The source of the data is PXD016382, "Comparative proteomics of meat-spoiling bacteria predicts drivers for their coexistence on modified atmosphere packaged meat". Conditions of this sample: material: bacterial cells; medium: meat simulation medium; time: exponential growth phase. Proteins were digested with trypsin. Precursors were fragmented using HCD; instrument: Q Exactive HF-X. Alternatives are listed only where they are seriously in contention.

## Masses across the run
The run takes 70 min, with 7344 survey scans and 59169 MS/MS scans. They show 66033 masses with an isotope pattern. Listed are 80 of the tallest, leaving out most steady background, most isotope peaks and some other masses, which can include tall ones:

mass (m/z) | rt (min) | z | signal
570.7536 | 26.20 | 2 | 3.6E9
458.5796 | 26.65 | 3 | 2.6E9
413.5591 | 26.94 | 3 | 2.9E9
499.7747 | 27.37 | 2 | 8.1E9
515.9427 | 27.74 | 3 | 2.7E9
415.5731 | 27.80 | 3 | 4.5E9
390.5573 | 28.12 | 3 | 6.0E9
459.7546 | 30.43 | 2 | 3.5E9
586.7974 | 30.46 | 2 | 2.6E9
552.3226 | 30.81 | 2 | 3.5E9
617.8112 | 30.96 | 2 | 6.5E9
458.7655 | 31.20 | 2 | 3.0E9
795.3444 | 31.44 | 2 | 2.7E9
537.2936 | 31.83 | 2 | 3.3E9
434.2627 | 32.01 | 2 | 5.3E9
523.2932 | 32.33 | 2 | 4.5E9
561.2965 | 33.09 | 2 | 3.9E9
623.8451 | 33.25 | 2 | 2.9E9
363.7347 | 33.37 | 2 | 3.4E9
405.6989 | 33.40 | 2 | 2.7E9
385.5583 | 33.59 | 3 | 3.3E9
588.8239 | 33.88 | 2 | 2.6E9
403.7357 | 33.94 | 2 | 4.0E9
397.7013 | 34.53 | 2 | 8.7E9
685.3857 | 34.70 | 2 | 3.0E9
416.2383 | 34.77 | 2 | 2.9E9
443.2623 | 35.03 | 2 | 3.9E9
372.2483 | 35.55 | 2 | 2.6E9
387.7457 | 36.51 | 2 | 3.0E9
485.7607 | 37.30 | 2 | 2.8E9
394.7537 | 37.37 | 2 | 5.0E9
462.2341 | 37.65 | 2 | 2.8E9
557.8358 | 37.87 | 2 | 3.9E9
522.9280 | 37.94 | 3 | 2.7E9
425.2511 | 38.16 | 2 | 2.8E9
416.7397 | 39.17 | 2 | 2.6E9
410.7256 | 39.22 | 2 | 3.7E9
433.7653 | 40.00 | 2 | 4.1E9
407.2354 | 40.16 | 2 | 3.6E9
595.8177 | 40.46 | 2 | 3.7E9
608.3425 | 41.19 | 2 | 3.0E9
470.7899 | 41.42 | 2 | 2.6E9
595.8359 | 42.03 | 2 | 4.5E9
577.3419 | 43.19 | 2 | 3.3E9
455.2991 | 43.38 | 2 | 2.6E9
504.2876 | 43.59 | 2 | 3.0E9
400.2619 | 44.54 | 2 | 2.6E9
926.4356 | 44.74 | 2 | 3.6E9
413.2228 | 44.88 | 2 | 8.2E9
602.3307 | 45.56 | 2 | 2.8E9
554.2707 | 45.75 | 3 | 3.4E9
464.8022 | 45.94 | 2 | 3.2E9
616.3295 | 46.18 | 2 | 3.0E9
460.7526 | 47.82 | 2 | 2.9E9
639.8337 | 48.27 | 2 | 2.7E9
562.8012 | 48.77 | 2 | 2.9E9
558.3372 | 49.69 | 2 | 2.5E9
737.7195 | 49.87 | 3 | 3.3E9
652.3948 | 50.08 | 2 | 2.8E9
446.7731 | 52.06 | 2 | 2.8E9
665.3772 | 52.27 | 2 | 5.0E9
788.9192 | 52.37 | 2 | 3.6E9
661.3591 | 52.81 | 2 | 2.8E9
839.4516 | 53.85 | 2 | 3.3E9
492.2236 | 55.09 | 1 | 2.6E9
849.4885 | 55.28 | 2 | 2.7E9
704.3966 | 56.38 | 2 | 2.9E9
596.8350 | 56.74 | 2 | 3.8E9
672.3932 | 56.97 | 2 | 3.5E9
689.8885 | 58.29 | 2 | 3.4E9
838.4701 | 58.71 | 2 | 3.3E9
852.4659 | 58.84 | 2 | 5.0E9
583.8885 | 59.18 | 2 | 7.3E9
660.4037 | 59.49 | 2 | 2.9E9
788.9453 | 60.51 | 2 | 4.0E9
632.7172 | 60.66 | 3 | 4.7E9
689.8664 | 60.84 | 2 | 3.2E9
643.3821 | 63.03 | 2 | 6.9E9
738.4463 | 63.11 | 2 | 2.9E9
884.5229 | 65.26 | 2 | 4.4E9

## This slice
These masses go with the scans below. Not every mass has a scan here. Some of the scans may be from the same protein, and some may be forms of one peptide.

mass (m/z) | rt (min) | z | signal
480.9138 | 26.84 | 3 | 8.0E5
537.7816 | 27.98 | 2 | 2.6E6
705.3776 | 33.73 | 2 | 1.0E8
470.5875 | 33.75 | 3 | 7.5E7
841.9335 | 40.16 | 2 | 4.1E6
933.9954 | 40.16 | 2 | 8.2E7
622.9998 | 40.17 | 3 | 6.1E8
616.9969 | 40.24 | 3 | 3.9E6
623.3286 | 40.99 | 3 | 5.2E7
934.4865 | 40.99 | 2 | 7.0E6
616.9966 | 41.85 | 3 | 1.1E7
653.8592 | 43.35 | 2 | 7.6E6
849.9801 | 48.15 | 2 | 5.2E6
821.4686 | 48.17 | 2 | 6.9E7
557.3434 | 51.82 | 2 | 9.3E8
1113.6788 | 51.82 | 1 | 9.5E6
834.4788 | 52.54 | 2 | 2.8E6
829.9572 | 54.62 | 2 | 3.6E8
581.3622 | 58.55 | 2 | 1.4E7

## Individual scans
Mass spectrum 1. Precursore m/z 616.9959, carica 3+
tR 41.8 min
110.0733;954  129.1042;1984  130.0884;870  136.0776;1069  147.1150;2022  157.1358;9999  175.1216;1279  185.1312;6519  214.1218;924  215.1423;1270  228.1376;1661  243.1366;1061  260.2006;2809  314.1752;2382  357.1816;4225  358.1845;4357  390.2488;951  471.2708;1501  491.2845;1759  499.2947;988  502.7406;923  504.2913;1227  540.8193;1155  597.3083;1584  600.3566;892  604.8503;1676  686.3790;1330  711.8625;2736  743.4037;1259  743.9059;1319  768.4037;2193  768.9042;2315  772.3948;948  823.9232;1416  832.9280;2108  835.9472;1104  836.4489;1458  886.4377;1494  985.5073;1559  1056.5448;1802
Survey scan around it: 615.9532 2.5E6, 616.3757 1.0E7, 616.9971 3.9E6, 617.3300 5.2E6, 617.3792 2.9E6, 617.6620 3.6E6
Top candidate: ALELGATHAVNSGEVD[Dehydrated]GVK
Est. probability: 75%
Alternatives: ALELGATHAVNS[Dehydrated]GEVDGVK - 5%
From: Butanediol dehydrogenase (bdhA, A0A1D2L4Z9), if the peptide is right
Peak assignments under the best match:
110.0733;954[imm(H)]  129.1042;1984[y1-18]  130.0884;870[y1-17]  136.0776;1069[?]  147.1150;2022[y1]  157.1358;9999[a2]  175.1216;1279[?]  185.1312;6519[b2]  214.1218;924[int VN]  215.1423;1270[int LE-28]  228.1376;1661[?]  243.1366;1061[int LE]  260.2006;2809[?]  314.1752;2382[b3]  357.1816;4225[?]  358.1845;4357[?]  390.2488;951[?]  471.2708;1501[?]  491.2845;1759[?]  499.2947;988[y5]  502.7406;923[?]  504.2913;1227[?]  540.8193;1155[?]  597.3083;1584[y12^2]  600.3566;892[?]  604.8503;1676[?]  686.3790;1330[?]  711.8625;2736[y15^2]  743.4037;1259[?]  743.9059;1319[?]  768.4037;2193[y16^2]  768.9042;2315[y16^2+i]  772.3948;948[y8]  823.9232;1416[y17-18^2]  832.9280;2108[y17^2]  835.9472;1104[?]  836.4489;1458[?]  886.4377;1494[y9]  985.5073;1559[y10]  1056.5448;1802[y11]

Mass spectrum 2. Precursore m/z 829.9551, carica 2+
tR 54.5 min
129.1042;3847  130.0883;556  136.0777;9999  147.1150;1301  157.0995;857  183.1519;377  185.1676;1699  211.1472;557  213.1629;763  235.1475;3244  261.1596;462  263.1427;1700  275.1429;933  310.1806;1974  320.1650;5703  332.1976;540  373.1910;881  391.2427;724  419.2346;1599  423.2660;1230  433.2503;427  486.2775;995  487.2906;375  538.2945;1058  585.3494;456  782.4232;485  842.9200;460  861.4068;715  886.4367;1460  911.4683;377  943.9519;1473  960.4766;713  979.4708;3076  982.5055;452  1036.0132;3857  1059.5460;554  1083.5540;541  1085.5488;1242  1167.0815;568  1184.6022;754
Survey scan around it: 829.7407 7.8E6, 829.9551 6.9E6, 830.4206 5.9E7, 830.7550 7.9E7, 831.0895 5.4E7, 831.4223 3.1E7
Top candidate: unassigned

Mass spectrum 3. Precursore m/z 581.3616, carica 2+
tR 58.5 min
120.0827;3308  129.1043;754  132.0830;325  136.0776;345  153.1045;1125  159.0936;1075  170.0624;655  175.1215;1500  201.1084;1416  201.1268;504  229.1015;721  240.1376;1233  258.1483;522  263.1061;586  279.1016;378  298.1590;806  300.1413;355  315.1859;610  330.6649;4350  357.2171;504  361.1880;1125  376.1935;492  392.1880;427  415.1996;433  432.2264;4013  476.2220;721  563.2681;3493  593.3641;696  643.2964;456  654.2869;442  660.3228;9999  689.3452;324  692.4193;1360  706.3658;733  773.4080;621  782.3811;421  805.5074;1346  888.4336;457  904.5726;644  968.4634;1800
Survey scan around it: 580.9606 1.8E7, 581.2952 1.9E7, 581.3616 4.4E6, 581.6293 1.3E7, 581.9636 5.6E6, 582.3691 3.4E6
Top candidate: GTVVIVSIFAR
Est. probability: 75%
Alternatives: none in contention
From: Butanediol dehydrogenase (bdhA, A0A1D2L4Z9), if the peptide is right
Peak assignments:
120.0827;3308[imm(F)]  129.1043;754[?]  132.0830;325[?]  136.0776;345[?]  153.1045;1125[?]  159.0936;1075[?]  170.0624;655[?]  175.1215;1500[y1]  201.1084;1416[?]  201.1268;504[?]  229.1015;721[?]  240.1376;1233[b3-18]  258.1483;522[b3]  263.1061;586[?]  279.1016;378[?]  298.1590;806[?]  300.1413;355[?]  315.1859;610[?]  330.6649;4350[?]  357.2171;504[b4]  361.1880;1125[?]  376.1935;492[?]  392.1880;427[?]  415.1996;433[?]  432.2264;4013[?]  476.2220;721[?]  563.2681;3493[?]  593.3641;696[?]  643.2964;456[?]  654.2869;442[?]  660.3228;9999[?]  689.3452;324[?]  692.4193;1360[y6]  706.3658;733[?]  773.4080;621[?]  782.3811;421[?]  805.5074;1346[y7]  888.4336;457[?]  904.5726;644[y8]  968.4634;1800[?]

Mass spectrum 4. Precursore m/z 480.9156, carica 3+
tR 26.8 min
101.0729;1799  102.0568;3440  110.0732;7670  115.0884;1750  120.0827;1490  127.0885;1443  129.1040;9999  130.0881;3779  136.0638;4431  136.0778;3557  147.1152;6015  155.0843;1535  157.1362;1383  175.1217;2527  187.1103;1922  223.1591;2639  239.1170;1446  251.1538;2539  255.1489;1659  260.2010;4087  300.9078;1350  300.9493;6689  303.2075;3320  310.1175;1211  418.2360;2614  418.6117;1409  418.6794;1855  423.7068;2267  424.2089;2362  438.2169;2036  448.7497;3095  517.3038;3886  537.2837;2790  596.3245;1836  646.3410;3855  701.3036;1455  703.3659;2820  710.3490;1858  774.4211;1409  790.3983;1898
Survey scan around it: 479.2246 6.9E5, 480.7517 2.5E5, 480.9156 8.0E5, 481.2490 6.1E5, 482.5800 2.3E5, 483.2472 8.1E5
Top candidate: GATHAVNSGEVDGVK
Est. probability: 99%
Alternatives: none in contention
From: Butanediol dehydrogenase (bdhA, A0A1D2L4Z9)
Peak assignments:
101.0729;1799[a2]  102.0568;3440[imm(E)]  110.0732;7670[imm(H)]  115.0884;1750[?]  120.0827;1490[?]  127.0885;1443[?]  129.1040;9999[y1-18]  130.0881;3779[y1-17]  136.0638;4431[?]  136.0778;3557[?]  147.1152;6015[y1]  155.0843;1535[?]  157.1362;1383[?]  175.1217;2527[?]  187.1103;1922[?]  223.1591;2639[?]  239.1170;1446[?]  251.1538;2539[?]  255.1489;1659[?]  260.2010;4087[?]  300.9078;1350[?]  300.9493;6689[?]  303.2075;3320[y3]  310.1175;1211[?]  418.2360;2614[y4]  418.6117;1409[?]  418.6794;1855[?]  423.7068;2267[?]  424.2089;2362[?]  438.2169;2036[b5]  448.7497;3095[?]  517.3038;3886[y5]  537.2837;2790[b6]  596.3245;1836[?]  646.3410;3855[y6]  701.3036;1455[?]  703.3659;2820[y7]  710.3490;1858[?]  774.4211;1409[?]  790.3983;1898[y8]

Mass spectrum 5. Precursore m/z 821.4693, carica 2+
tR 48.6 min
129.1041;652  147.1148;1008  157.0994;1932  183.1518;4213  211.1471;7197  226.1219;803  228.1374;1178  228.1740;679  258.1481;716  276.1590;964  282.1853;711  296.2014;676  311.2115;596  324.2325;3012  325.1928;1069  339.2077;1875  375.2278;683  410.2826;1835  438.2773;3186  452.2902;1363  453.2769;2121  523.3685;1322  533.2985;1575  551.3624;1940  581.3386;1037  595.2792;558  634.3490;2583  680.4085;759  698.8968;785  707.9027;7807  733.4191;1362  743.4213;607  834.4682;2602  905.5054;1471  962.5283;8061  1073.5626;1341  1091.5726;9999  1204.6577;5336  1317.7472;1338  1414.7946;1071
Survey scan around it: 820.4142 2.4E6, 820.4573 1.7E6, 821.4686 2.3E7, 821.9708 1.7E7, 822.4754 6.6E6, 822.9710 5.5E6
Top candidate: VGAPLIEGATVTGTVEK
Est. probability: 99%
Alternatives: none in contention
From: Large ribosomal subunit protein bL21 (rplU, A0A1D2K1D8)
Peak assignments:
129.1041;652[a2]  147.1148;1008[y1]  157.0994;1932[b2]  183.1518;4213[int PL-28]  211.1471;7197[int PL]  226.1219;803[int GAP]  228.1374;1178[b3]  228.1740;679[?]  258.1481;716[y2-18]  276.1590;964[y2]  282.1853;711[int APL]  296.2014;676[?]  311.2115;596[?]  324.2325;3012[int PLI]  325.1928;1069[b4]  339.2077;1875[int GAPL]  375.2278;683[y3]  410.2826;1835[a5]  438.2773;3186[b5]  452.2902;1363[?]  453.2769;2121[int PLIE]  523.3685;1322[a6]  533.2985;1575[y5]  551.3624;1940[b6]  581.3386;1037[int PLIEGA]  595.2792;558[?]  634.3490;2583[y6]  680.4085;759[b7]  698.8968;785[y14-18^2]  707.9027;7807[y14^2]  733.4191;1362[y7]  743.4213;607[y15^2]  834.4682;2602[y8]  905.5054;1471[y9]  962.5283;8061[y10]  1073.5626;1341[y11-18]  1091.5726;9999[y11]  1204.6577;5336[y12]  1317.7472;1338[y13]  1414.7946;1071[y14]

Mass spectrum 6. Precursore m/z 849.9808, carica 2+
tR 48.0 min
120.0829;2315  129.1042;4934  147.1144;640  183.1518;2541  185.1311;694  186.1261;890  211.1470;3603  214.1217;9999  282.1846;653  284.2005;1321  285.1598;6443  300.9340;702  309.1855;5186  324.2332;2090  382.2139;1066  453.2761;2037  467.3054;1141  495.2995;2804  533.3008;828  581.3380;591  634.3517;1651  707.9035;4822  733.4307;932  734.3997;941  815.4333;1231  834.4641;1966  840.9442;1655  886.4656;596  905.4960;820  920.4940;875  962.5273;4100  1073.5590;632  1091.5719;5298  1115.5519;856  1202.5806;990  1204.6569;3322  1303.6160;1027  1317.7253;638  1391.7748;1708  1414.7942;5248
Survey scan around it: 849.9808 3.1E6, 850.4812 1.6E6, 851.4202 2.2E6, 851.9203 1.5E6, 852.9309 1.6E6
Against scan 5, this peptide measures about 57.02 Da heavier. Recurring here: scan 5's y6, y8, y9, y10, y11, y12, y14 and y14^2. Moved by the same mass: that scan's b2 to 214.1217, b3 to 285.1598, b4 to 382.2139, b5 to 495.2995.
Top candidate: [Carbamidomethyl]-VGAPLIEGATVTGTVEK
Est. probability: 75%
Alternatives: none in contention
From: Large ribosomal subunit protein bL21 (rplU, A0A1D2K1D8), if the peptide is right
Peak assignments:
120.0829;2315[?]  129.1042;4934[a1]  147.1144;640[y1]  183.1518;2541[int PL-28]  185.1311;694[?]  186.1261;890[a2]  211.1470;3603[int PL]  214.1217;9999[b2]  282.1846;653[int APL]  284.2005;1321[?]  285.1598;6443[b3]  300.9340;702[?]  309.1855;5186[?]  324.2332;2090[int PLI]  382.2139;1066[b4]  453.2761;2037[int PLIE]  467.3054;1141[a5]  495.2995;2804[b5]  533.3008;828[y5]  581.3380;591[int PLIEGA]  634.3517;1651[y6]  707.9035;4822[y14^2]  733.4307;932[?]  734.3997;941[?]  815.4333;1231[?]  834.4641;1966[y8]  840.9442;1655[?]  886.4656;596[?]  905.4960;820[y9]  920.4940;875[?]  962.5273;4100[y10]  1073.5590;632[y11-18]  1091.5719;5298[y11]  1115.5519;856[?]  1202.5806;990[?]  1204.6569;3322[y12]  1303.6160;1027[?]  1317.7253;638[?]  1391.7748;1708[?]  1414.7942;5248[y14]

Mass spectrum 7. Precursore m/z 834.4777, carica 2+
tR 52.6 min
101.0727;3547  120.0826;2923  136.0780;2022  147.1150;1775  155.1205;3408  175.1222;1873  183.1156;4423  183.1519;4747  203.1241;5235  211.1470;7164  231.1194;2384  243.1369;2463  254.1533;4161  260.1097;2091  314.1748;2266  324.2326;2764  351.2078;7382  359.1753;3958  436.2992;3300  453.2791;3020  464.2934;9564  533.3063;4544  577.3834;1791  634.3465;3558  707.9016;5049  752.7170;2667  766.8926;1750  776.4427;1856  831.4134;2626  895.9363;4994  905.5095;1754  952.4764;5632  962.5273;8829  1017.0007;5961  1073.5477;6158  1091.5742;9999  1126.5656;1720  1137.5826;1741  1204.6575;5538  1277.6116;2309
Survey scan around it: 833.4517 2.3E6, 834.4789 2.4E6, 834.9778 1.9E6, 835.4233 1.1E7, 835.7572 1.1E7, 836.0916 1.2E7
Relative to scan 5, this peptide measures about 26.02 Da heavier. Recurring here: scan 5's y1, y5, y6, y9, y10, y11, y12 and y14^2. Moved by the same mass: scan 5's b2 to 183.1156, b3 to 254.1533, b4 to 351.2078, b5 to 464.2934, b6 to 577.3834.
Top candidate: [Delta:H(2)C(2)]-VGAPLIEGATVTGTVEK
Est. probability: 90%
Alternatives: none in contention
From: Large ribosomal subunit protein bL21 (rplU, A0A1D2K1D8)
Peak assignments:
101.0727;3547[?]  120.0826;2923[?]  136.0780;2022[?]  147.1150;1775[y1]  155.1205;3408[a2]  175.1222;1873[?]  183.1156;4423[b2]  183.1519;4747[int PL-28]  203.1241;5235[?]  211.1470;7164[int PL]  231.1194;2384[?]  243.1369;2463[int IE]  254.1533;4161[b3]  260.1097;2091[?]  314.1748;2266[?]  324.2326;2764[int PLI]  351.2078;7382[b4]  359.1753;3958[?]  436.2992;3300[a5]  453.2791;3020[int PLIE]  464.2934;9564[b5]  533.3063;4544[y5]  577.3834;1791[b6]  634.3465;3558[y6]  707.9016;5049[y14^2]  752.7170;2667[?]  766.8926;1750[?]  776.4427;1856[?]  831.4134;2626[?]  895.9363;4994[?]  905.5095;1754[y9]  952.4764;5632[?]  962.5273;8829[y10]  1017.0007;5961[?]  1073.5477;6158[?]  1091.5742;9999[y11]  1126.5656;1720[?]  1137.5826;1741[?]  1204.6575;5538[y12]  1277.6116;2309[?]

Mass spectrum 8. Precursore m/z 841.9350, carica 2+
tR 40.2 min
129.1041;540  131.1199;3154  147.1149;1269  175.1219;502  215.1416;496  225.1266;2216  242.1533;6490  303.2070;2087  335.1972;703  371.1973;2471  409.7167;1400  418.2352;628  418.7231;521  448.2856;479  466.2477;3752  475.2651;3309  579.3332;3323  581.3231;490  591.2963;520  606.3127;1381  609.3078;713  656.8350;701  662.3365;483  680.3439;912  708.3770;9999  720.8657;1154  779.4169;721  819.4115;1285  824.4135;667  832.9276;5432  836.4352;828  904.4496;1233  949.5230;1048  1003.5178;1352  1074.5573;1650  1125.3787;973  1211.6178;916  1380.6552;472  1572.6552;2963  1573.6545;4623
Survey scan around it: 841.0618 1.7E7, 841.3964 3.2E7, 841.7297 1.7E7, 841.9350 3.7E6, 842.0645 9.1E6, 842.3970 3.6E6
Compared with scan 4, the neutral mass is about 242.13 Da heavier. Recurring here: scan 4's y1, y3 and y4. Shifted by that mass: scan 4's b5 to 680.3439 (b7 here), b6 to 779.4169 (b8 here).
Top candidate: ELGATHAVNSGEVDGVK
Est. probability: 99%
Alternatives: none in contention
From: Butanediol dehydrogenase (bdhA, A0A1D2L4Z9)
Peak assignments:
129.1041;540[y1-18]  131.1199;3154[?]  147.1149;1269[y1]  175.1219;502[?]  215.1416;496[a2]  225.1266;2216[b2-18]  242.1533;6490[int LGA]  303.2070;2087[y3]  335.1972;703[?]  371.1973;2471[b4]  409.7167;1400[?]  418.2352;628[y4]  418.7231;521[?]  448.2856;479[?]  466.2477;3752[?]  475.2651;3309[?]  579.3332;3323[?]  581.3231;490[?]  591.2963;520[b6-18]  606.3127;1381[y12^2]  609.3078;713[b6]  656.8350;701[y13^2]  662.3365;483[b7-18]  680.3439;912[b7]  708.3770;9999[?]  720.8657;1154[y15^2]  779.4169;721[b8]  819.4115;1285[?]  824.4135;667[?]  832.9276;5432[parent-18^2]  836.4352;828[?]  904.4496;1233[y9]  949.5230;1048[?]  1003.5178;1352[y10]  1074.5573;1650[y11]  1125.3787;973[?]  1211.6178;916[y12]  1380.6552;472[b14]  1572.6552;2963[?]  1573.6545;4623[?]

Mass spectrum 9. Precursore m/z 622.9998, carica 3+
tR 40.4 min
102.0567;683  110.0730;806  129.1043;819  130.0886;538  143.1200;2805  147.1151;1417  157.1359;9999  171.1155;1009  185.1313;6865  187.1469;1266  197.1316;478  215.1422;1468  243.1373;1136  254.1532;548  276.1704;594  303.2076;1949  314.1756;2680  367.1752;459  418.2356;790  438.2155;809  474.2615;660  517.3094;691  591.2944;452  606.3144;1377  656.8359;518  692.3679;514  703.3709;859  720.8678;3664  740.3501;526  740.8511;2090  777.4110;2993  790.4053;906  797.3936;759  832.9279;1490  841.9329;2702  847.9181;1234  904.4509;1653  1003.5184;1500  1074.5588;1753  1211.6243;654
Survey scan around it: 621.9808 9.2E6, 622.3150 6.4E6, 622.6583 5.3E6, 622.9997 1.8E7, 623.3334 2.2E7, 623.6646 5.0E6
Relative to scan 8, this peptide measures about 184.12 Da heavier. The two peak together, so the shorter may have broken off the longer in the ion source. The peaks in common include that scan's y4, y9, y10, y11, y12, y12^2, y13^2 and y15^2.
Top candidate: ALELGATHAVNSGEVDGVK
Est. probability: 99%
Alternatives: none in contention
From: Butanediol dehydrogenase (bdhA, A0A1D2L4Z9)
Peak assignments:
102.0567;683[imm(E)]  110.0730;806[imm(H)]  129.1043;819[y1-18]  130.0886;538[y1-17]  143.1200;2805[int LG-28]  147.1151;1417[y1]  157.1359;9999[a2]  171.1155;1009[int LG]  185.1313;6865[b2]  187.1469;1266[?]  197.1316;478[?]  215.1422;1468[int LE-28]  243.1373;1136[int LE]  254.1532;548[?]  276.1704;594[?]  303.2076;1949[y3]  314.1756;2680[b3]  367.1752;459[int GATH]  418.2356;790[y4]  438.2155;809[?]  474.2615;660[?]  517.3094;691[y5]  591.2944;452[?]  606.3144;1377[y12^2]  656.8359;518[y13^2]  692.3679;514[?]  703.3709;859[y7]  720.8678;3664[y15^2]  740.3501;526[?]  740.8511;2090[?]  777.4110;2993[y16^2]  790.4053;906[y8]  797.3936;759[?]  832.9279;1490[y17-18^2]  841.9329;2702[y17^2]  847.9181;1234[?]  904.4509;1653[y9]  1003.5184;1500[y10]  1074.5588;1753[y11]  1211.6243;654[y12]

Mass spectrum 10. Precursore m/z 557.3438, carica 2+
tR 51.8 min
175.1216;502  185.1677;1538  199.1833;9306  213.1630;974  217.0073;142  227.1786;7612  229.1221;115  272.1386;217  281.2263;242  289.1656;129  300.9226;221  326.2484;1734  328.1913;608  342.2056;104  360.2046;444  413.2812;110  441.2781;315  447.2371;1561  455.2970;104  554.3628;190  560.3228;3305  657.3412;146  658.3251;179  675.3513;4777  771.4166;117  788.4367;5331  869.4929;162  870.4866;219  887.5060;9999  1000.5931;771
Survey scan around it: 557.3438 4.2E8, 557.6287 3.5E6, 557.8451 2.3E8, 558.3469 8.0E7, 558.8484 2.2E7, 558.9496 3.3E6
Top candidate: IIVLDLSANR
Est. probability: 99%
Alternatives: none in contention
From: Butanediol dehydrogenase (bdhA, A0A1D2L4Z9)
Peak assignments:
175.1216;502[y1]  185.1677;1538[int IV-28]  199.1833;9306[a2]  213.1630;974[int IV]  217.0073;142[?]  227.1786;7612[b2]  229.1221;115[int LD]  272.1386;217[y2-17]  281.2263;242[?]  289.1656;129[y2]  300.9226;221[?]  326.2484;1734[b3]  328.1913;608[int VLD]  342.2056;104[int LDL]  360.2046;444[y3]  413.2812;110[?]  441.2781;315[int IVLD]  447.2371;1561[y4]  455.2970;104[?]  554.3628;190[b5]  560.3228;3305[y5]  657.3412;146[y6-18]  658.3251;179[y6-17]  675.3513;4777[y6]  771.4166;117[y7-17]  788.4367;5331[y7]  869.4929;162[y8-18]  870.4866;219[y8-17]  887.5060;9999[y8]  1000.5931;771[y9]

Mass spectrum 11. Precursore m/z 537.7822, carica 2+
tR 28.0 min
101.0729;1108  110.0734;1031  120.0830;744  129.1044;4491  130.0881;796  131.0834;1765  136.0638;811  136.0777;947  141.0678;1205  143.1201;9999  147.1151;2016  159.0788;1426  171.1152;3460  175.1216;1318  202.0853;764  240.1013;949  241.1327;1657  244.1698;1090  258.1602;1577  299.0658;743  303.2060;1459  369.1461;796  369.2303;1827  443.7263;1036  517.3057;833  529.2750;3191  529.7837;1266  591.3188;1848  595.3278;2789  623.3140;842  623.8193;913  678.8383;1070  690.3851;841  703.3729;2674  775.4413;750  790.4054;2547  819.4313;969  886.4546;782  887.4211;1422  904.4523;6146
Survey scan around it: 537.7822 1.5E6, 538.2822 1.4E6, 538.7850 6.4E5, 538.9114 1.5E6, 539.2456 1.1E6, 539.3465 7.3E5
Relative to scan 4, the neutral mass is about 366.18 Da lighter. Recurring here: that scan's y1, y3, y5, y7 and y8.
Top candidate: AVNSGEVDGVK
Est. probability: 99%
Alternatives: none in contention
From: Butanediol dehydrogenase (bdhA, A0A1D2L4Z9)
Peak assignments:
101.0729;1108[?]  110.0734;1031[?]  120.0830;744[?]  129.1044;4491[y1-18]  130.0881;796[y1-17]  131.0834;1765[?]  136.0638;811[?]  136.0777;947[?]  141.0678;1205[?]  143.1201;9999[a2]  147.1151;2016[y1]  159.0788;1426[?]  171.1152;3460[b2]  175.1216;1318[?]  202.0853;764[int NS]  240.1013;949[?]  241.1327;1657[?]  244.1698;1090[?]  258.1602;1577[?]  299.0658;743[?]  303.2060;1459[y3]  369.1461;796[?]  369.2303;1827[?]  443.7263;1036[y9-18^2]  517.3057;833[y5]  529.2750;3191[parent-17^2]  529.7837;1266[?]  591.3188;1848[?]  595.3278;2789[?]  623.3140;842[?]  623.8193;913[?]  678.8383;1070[?]  690.3851;841[?]  703.3729;2674[y7]  775.4413;750[?]  790.4054;2547[y8]  819.4313;969[?]  886.4546;782[?]  887.4211;1422[y9-17]  904.4523;6146[y9]

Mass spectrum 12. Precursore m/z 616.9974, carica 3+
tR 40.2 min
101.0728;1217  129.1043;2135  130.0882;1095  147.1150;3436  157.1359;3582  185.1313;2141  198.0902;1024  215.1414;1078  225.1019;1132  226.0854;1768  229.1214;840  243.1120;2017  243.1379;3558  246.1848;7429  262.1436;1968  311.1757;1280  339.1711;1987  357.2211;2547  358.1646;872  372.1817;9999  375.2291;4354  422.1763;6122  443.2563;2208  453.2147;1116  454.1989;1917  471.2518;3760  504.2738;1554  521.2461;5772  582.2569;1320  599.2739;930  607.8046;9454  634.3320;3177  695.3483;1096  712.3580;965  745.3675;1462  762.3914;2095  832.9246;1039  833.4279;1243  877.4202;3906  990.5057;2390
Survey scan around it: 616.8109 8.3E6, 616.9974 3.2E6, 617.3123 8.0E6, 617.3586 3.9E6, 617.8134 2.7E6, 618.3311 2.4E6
Top candidate: no reliable match

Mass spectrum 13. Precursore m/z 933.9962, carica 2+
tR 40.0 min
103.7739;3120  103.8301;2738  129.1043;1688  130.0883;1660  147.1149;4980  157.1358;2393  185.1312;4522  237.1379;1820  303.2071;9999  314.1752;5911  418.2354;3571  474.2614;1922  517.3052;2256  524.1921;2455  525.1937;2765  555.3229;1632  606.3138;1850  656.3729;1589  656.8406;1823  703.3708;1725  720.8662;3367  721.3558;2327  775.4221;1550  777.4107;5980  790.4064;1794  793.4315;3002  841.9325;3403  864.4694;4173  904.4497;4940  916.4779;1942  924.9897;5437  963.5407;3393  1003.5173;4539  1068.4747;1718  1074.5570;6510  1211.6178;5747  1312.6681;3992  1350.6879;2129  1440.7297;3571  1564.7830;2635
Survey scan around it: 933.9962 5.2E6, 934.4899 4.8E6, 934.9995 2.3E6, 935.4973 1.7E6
The same neutral mass as scan 9, in a different charge state and at about the same time. Recurring here: that scan's y10, y11, y12, y12^2, y13^2, y15^2, y16^2 and y17^2.
Top candidate: ALELGATHAVNSGEVDGVK
Est. probability: 99%
Alternatives: none in contention
From: Butanediol dehydrogenase (bdhA, A0A1D2L4Z9)
Peak assignments:
103.7739;3120[?]  103.8301;2738[?]  129.1043;1688[y1-18]  130.0883;1660[y1-17]  147.1149;4980[y1]  157.1358;2393[a2]  185.1312;4522[b2]  237.1379;1820[?]  303.2071;9999[y3]  314.1752;5911[b3]  418.2354;3571[y4]  474.2614;1922[?]  517.3052;2256[y5]  524.1921;2455[?]  525.1937;2765[?]  555.3229;1632[b6]  606.3138;1850[y12^2]  656.3729;1589[b7]  656.8406;1823[y13^2]  703.3708;1725[y7]  720.8662;3367[y15^2]  721.3558;2327[?]  775.4221;1550[b8-18]  777.4107;5980[y16^2]  790.4064;1794[y8]  793.4315;3002[b8]  841.9325;3403[y17^2]  864.4694;4173[b9]  904.4497;4940[y9]  916.4779;1942[?]  924.9897;5437[parent-18^2]  963.5407;3393[b10]  1003.5173;4539[y10]  1068.4747;1718[?]  1074.5570;6510[y11]  1211.6178;5747[y12]  1312.6681;3992[y13]  1350.6879;2129[b14]  1440.7297;3571[y15]  1564.7830;2635[b16]

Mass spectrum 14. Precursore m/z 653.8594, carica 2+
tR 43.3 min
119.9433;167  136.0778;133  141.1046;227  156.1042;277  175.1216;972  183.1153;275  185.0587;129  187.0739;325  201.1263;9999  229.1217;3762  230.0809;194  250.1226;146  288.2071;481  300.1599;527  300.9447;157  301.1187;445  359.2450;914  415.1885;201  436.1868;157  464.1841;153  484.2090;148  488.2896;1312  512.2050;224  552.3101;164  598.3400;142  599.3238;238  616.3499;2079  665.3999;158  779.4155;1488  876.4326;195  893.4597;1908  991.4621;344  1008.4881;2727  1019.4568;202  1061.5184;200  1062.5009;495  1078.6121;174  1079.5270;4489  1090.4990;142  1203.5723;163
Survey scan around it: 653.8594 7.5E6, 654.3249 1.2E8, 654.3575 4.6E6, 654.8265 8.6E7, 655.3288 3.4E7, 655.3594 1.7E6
Top candidate: VEEGQVIYIEK
Est. probability: 90%
Alternatives: none in contention
From: Large ribosomal subunit protein bL21 (rplU, A0A1D2K1D8)
Peak assignments:
119.9433;167[?]  136.0778;133[imm(Y)]  141.1046;227[?]  156.1042;277[?]  175.1216;972[?]  183.1153;275[?]  185.0587;129[?]  187.0739;325[?]  201.1263;9999[a2]  229.1217;3762[b2]  230.0809;194[?]  250.1226;146[?]  288.2071;481[?]  300.1599;527[?]  300.9447;157[?]  301.1187;445[?]  359.2450;914[?]  415.1885;201[b4]  436.1868;157[?]  464.1841;153[?]  484.2090;148[?]  488.2896;1312[?]  512.2050;224[?]  552.3101;164[y4]  598.3400;142[?]  599.3238;238[?]  616.3499;2079[?]  665.3999;158[y5]  779.4155;1488[?]  876.4326;195[?]  893.4597;1908[?]  991.4621;344[?]  1008.4881;2727[?]  1019.4568;202[?]  1061.5184;200[?]  1062.5009;495[?]  1078.6121;174[?]  1079.5270;4489[?]  1090.4990;142[?]  1203.5723;163[?]

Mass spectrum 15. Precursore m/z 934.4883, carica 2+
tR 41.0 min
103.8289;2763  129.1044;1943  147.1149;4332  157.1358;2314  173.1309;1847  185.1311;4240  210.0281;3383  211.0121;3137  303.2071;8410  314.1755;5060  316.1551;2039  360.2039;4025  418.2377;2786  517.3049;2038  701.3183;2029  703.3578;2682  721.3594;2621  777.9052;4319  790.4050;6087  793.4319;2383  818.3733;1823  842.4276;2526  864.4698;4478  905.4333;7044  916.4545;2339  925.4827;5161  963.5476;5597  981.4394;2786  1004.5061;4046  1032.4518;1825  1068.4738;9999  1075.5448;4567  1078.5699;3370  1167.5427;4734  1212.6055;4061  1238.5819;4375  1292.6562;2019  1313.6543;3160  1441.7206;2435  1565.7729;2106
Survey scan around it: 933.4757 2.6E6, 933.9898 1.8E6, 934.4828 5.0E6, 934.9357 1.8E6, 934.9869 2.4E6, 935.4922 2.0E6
Against scan 13, this peptide measures about 0.98 Da heavier. Recurring here: that scan's b8, b9, b10, y1, y3, y4, y5 and y8. Shifted by that mass: that scan's b16 to 1565.7729, y9 to 905.4333, y10 to 1004.5061, y11 to 1075.5448, y12 to 1212.6055.
Top candidate: ALELGATHAVN[Deamidated]SGEVDGVK
Est. probability: 99%
Alternatives: none in contention
From: Butanediol dehydrogenase (bdhA, A0A1D2L4Z9)
Peak assignments:
103.8289;2763[?]  129.1044;1943[y1-18]  147.1149;4332[y1]  157.1358;2314[a2]  173.1309;1847[?]  185.1311;4240[b2]  210.0281;3383[?]  211.0121;3137[?]  303.2071;8410[y3]  314.1755;5060[b3]  316.1551;2039[?]  360.2039;4025[?]  418.2377;2786[y4]  517.3049;2038[y5]  701.3183;2029[?]  703.3578;2682[?]  721.3594;2621[y15^2]  777.9052;4319[y16^2]  790.4050;6087[y8]  793.4319;2383[b8]  818.3733;1823[?]  842.4276;2526[y17^2]  864.4698;4478[b9]  905.4333;7044[y9]  916.4545;2339[?]  925.4827;5161[parent-18^2]  963.5476;5597[b10]  981.4394;2786[?]  1004.5061;4046[y10]  1032.4518;1825[?]  1068.4738;9999[?]  1075.5448;4567[y11]  1078.5699;3370[b11]  1167.5427;4734[?]  1212.6055;4061[y12]  1238.5819;4375[?]  1292.6562;2019[?]  1313.6543;3160[y13]  1441.7206;2435[y15]  1565.7729;2106[b16]

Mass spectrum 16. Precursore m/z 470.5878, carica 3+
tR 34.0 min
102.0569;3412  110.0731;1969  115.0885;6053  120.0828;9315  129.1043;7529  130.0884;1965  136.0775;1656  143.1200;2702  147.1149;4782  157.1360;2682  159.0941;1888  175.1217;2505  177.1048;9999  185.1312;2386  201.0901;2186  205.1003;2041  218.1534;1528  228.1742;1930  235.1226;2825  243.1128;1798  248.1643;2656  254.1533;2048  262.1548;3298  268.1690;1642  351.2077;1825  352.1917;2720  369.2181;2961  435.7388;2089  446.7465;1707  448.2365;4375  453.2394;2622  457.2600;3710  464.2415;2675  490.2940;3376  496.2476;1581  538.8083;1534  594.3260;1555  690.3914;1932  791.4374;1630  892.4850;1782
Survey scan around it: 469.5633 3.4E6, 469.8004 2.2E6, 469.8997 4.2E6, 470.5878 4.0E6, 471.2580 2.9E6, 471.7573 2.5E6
Top candidate: GFEALTTDKTQAK
Est. probability: 99%
Alternatives: none in contention
From: Butanediol dehydrogenase (bdhA, A0A1D2L4Z9)
Peak assignments:
102.0569;3412[imm(E)]  110.0731;1969[?]  115.0885;6053[?]  120.0828;9315[imm(F)]  129.1043;7529[y1-18]  130.0884;1965[y1-17]  136.0775;1656[?]  143.1200;2702[?]  147.1149;4782[y1]  157.1360;2682[?]  159.0941;1888[?]  175.1217;2505[?]  177.1048;9999[a2]  185.1312;2386[?]  201.0901;2186[?]  205.1003;2041[b2]  218.1534;1528[y2]  228.1742;1930[?]  235.1226;2825[?]  243.1128;1798[?]  248.1643;2656[?]  254.1533;2048[?]  262.1548;3298[?]  268.1690;1642[?]  351.2077;1825[?]  352.1917;2720[?]  369.2181;2961[?]  435.7388;2089[?]  446.7465;1707[y8^2]  448.2365;4375[?]  453.2394;2622[?]  457.2600;3710[?]  464.2415;2675[?]  490.2940;3376[?]  496.2476;1581[?]  538.8083;1534[y10^2]  594.3260;1555[y11-18^2]  690.3914;1932[y6]  791.4374;1630[y7]  892.4850;1782[y8]

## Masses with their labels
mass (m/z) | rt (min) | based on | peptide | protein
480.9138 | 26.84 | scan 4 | GATHAVNSGEVDGVK | bdhA
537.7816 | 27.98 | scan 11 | AVNSGEVDGVK | bdhA
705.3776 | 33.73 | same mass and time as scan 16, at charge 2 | GFEALTTDKTQAK | bdhA
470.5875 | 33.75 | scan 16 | GFEALTTDKTQAK | bdhA
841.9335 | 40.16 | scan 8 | ELGATHAVNSGEVDGVK | bdhA
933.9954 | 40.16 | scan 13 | ALELGATHAVNSGEVDGVK | bdhA
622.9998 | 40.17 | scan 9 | ALELGATHAVNSGEVDGVK | bdhA
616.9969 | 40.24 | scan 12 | unknown | -
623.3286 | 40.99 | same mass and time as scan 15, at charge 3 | ALELGATHAVN[Deamidated]SGEVDGVK | bdhA
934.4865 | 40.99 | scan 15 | ALELGATHAVN[Deamidated]SGEVDGVK | bdhA
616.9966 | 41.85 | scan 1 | ALELGATHAVNSGEVD[Dehydrated]GVK (uncertain) | bdhA, if the peptide is right
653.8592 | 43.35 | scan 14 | VEEGQVIYIEK | rplU
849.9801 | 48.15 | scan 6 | [Carbamidomethyl]-VGAPLIEGATVTGTVEK (uncertain) | rplU, if the peptide is right
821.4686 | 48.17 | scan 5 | VGAPLIEGATVTGTVEK | rplU
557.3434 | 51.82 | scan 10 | IIVLDLSANR | bdhA
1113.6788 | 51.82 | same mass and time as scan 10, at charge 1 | IIVLDLSANR | bdhA
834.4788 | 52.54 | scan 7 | [Delta:H(2)C(2)]-VGAPLIEGATVTGTVEK | rplU
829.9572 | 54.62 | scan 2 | unknown | -
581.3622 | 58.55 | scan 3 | GTVVIVSIFAR (uncertain) | bdhA, if the peptide is right

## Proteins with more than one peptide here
- Scans 4, 8, 9, 10, 11, 13, 15 and 16: 6 peptides of Butanediol dehydrogenase (bdhA, A0A1D2L4Z9). These scans cover residues 195-204, 208-226 and 328-340 of its 349 residues. Scans 1 and 3 may belong here too.
- Scans 5, 7 and 14: 2 peptides of Large ribosomal subunit protein bL21 (rplU, A0A1D2K1D8). These scans cover residues 14-24 and 48-64 of its 102 residues. Scan 6 may belong here too.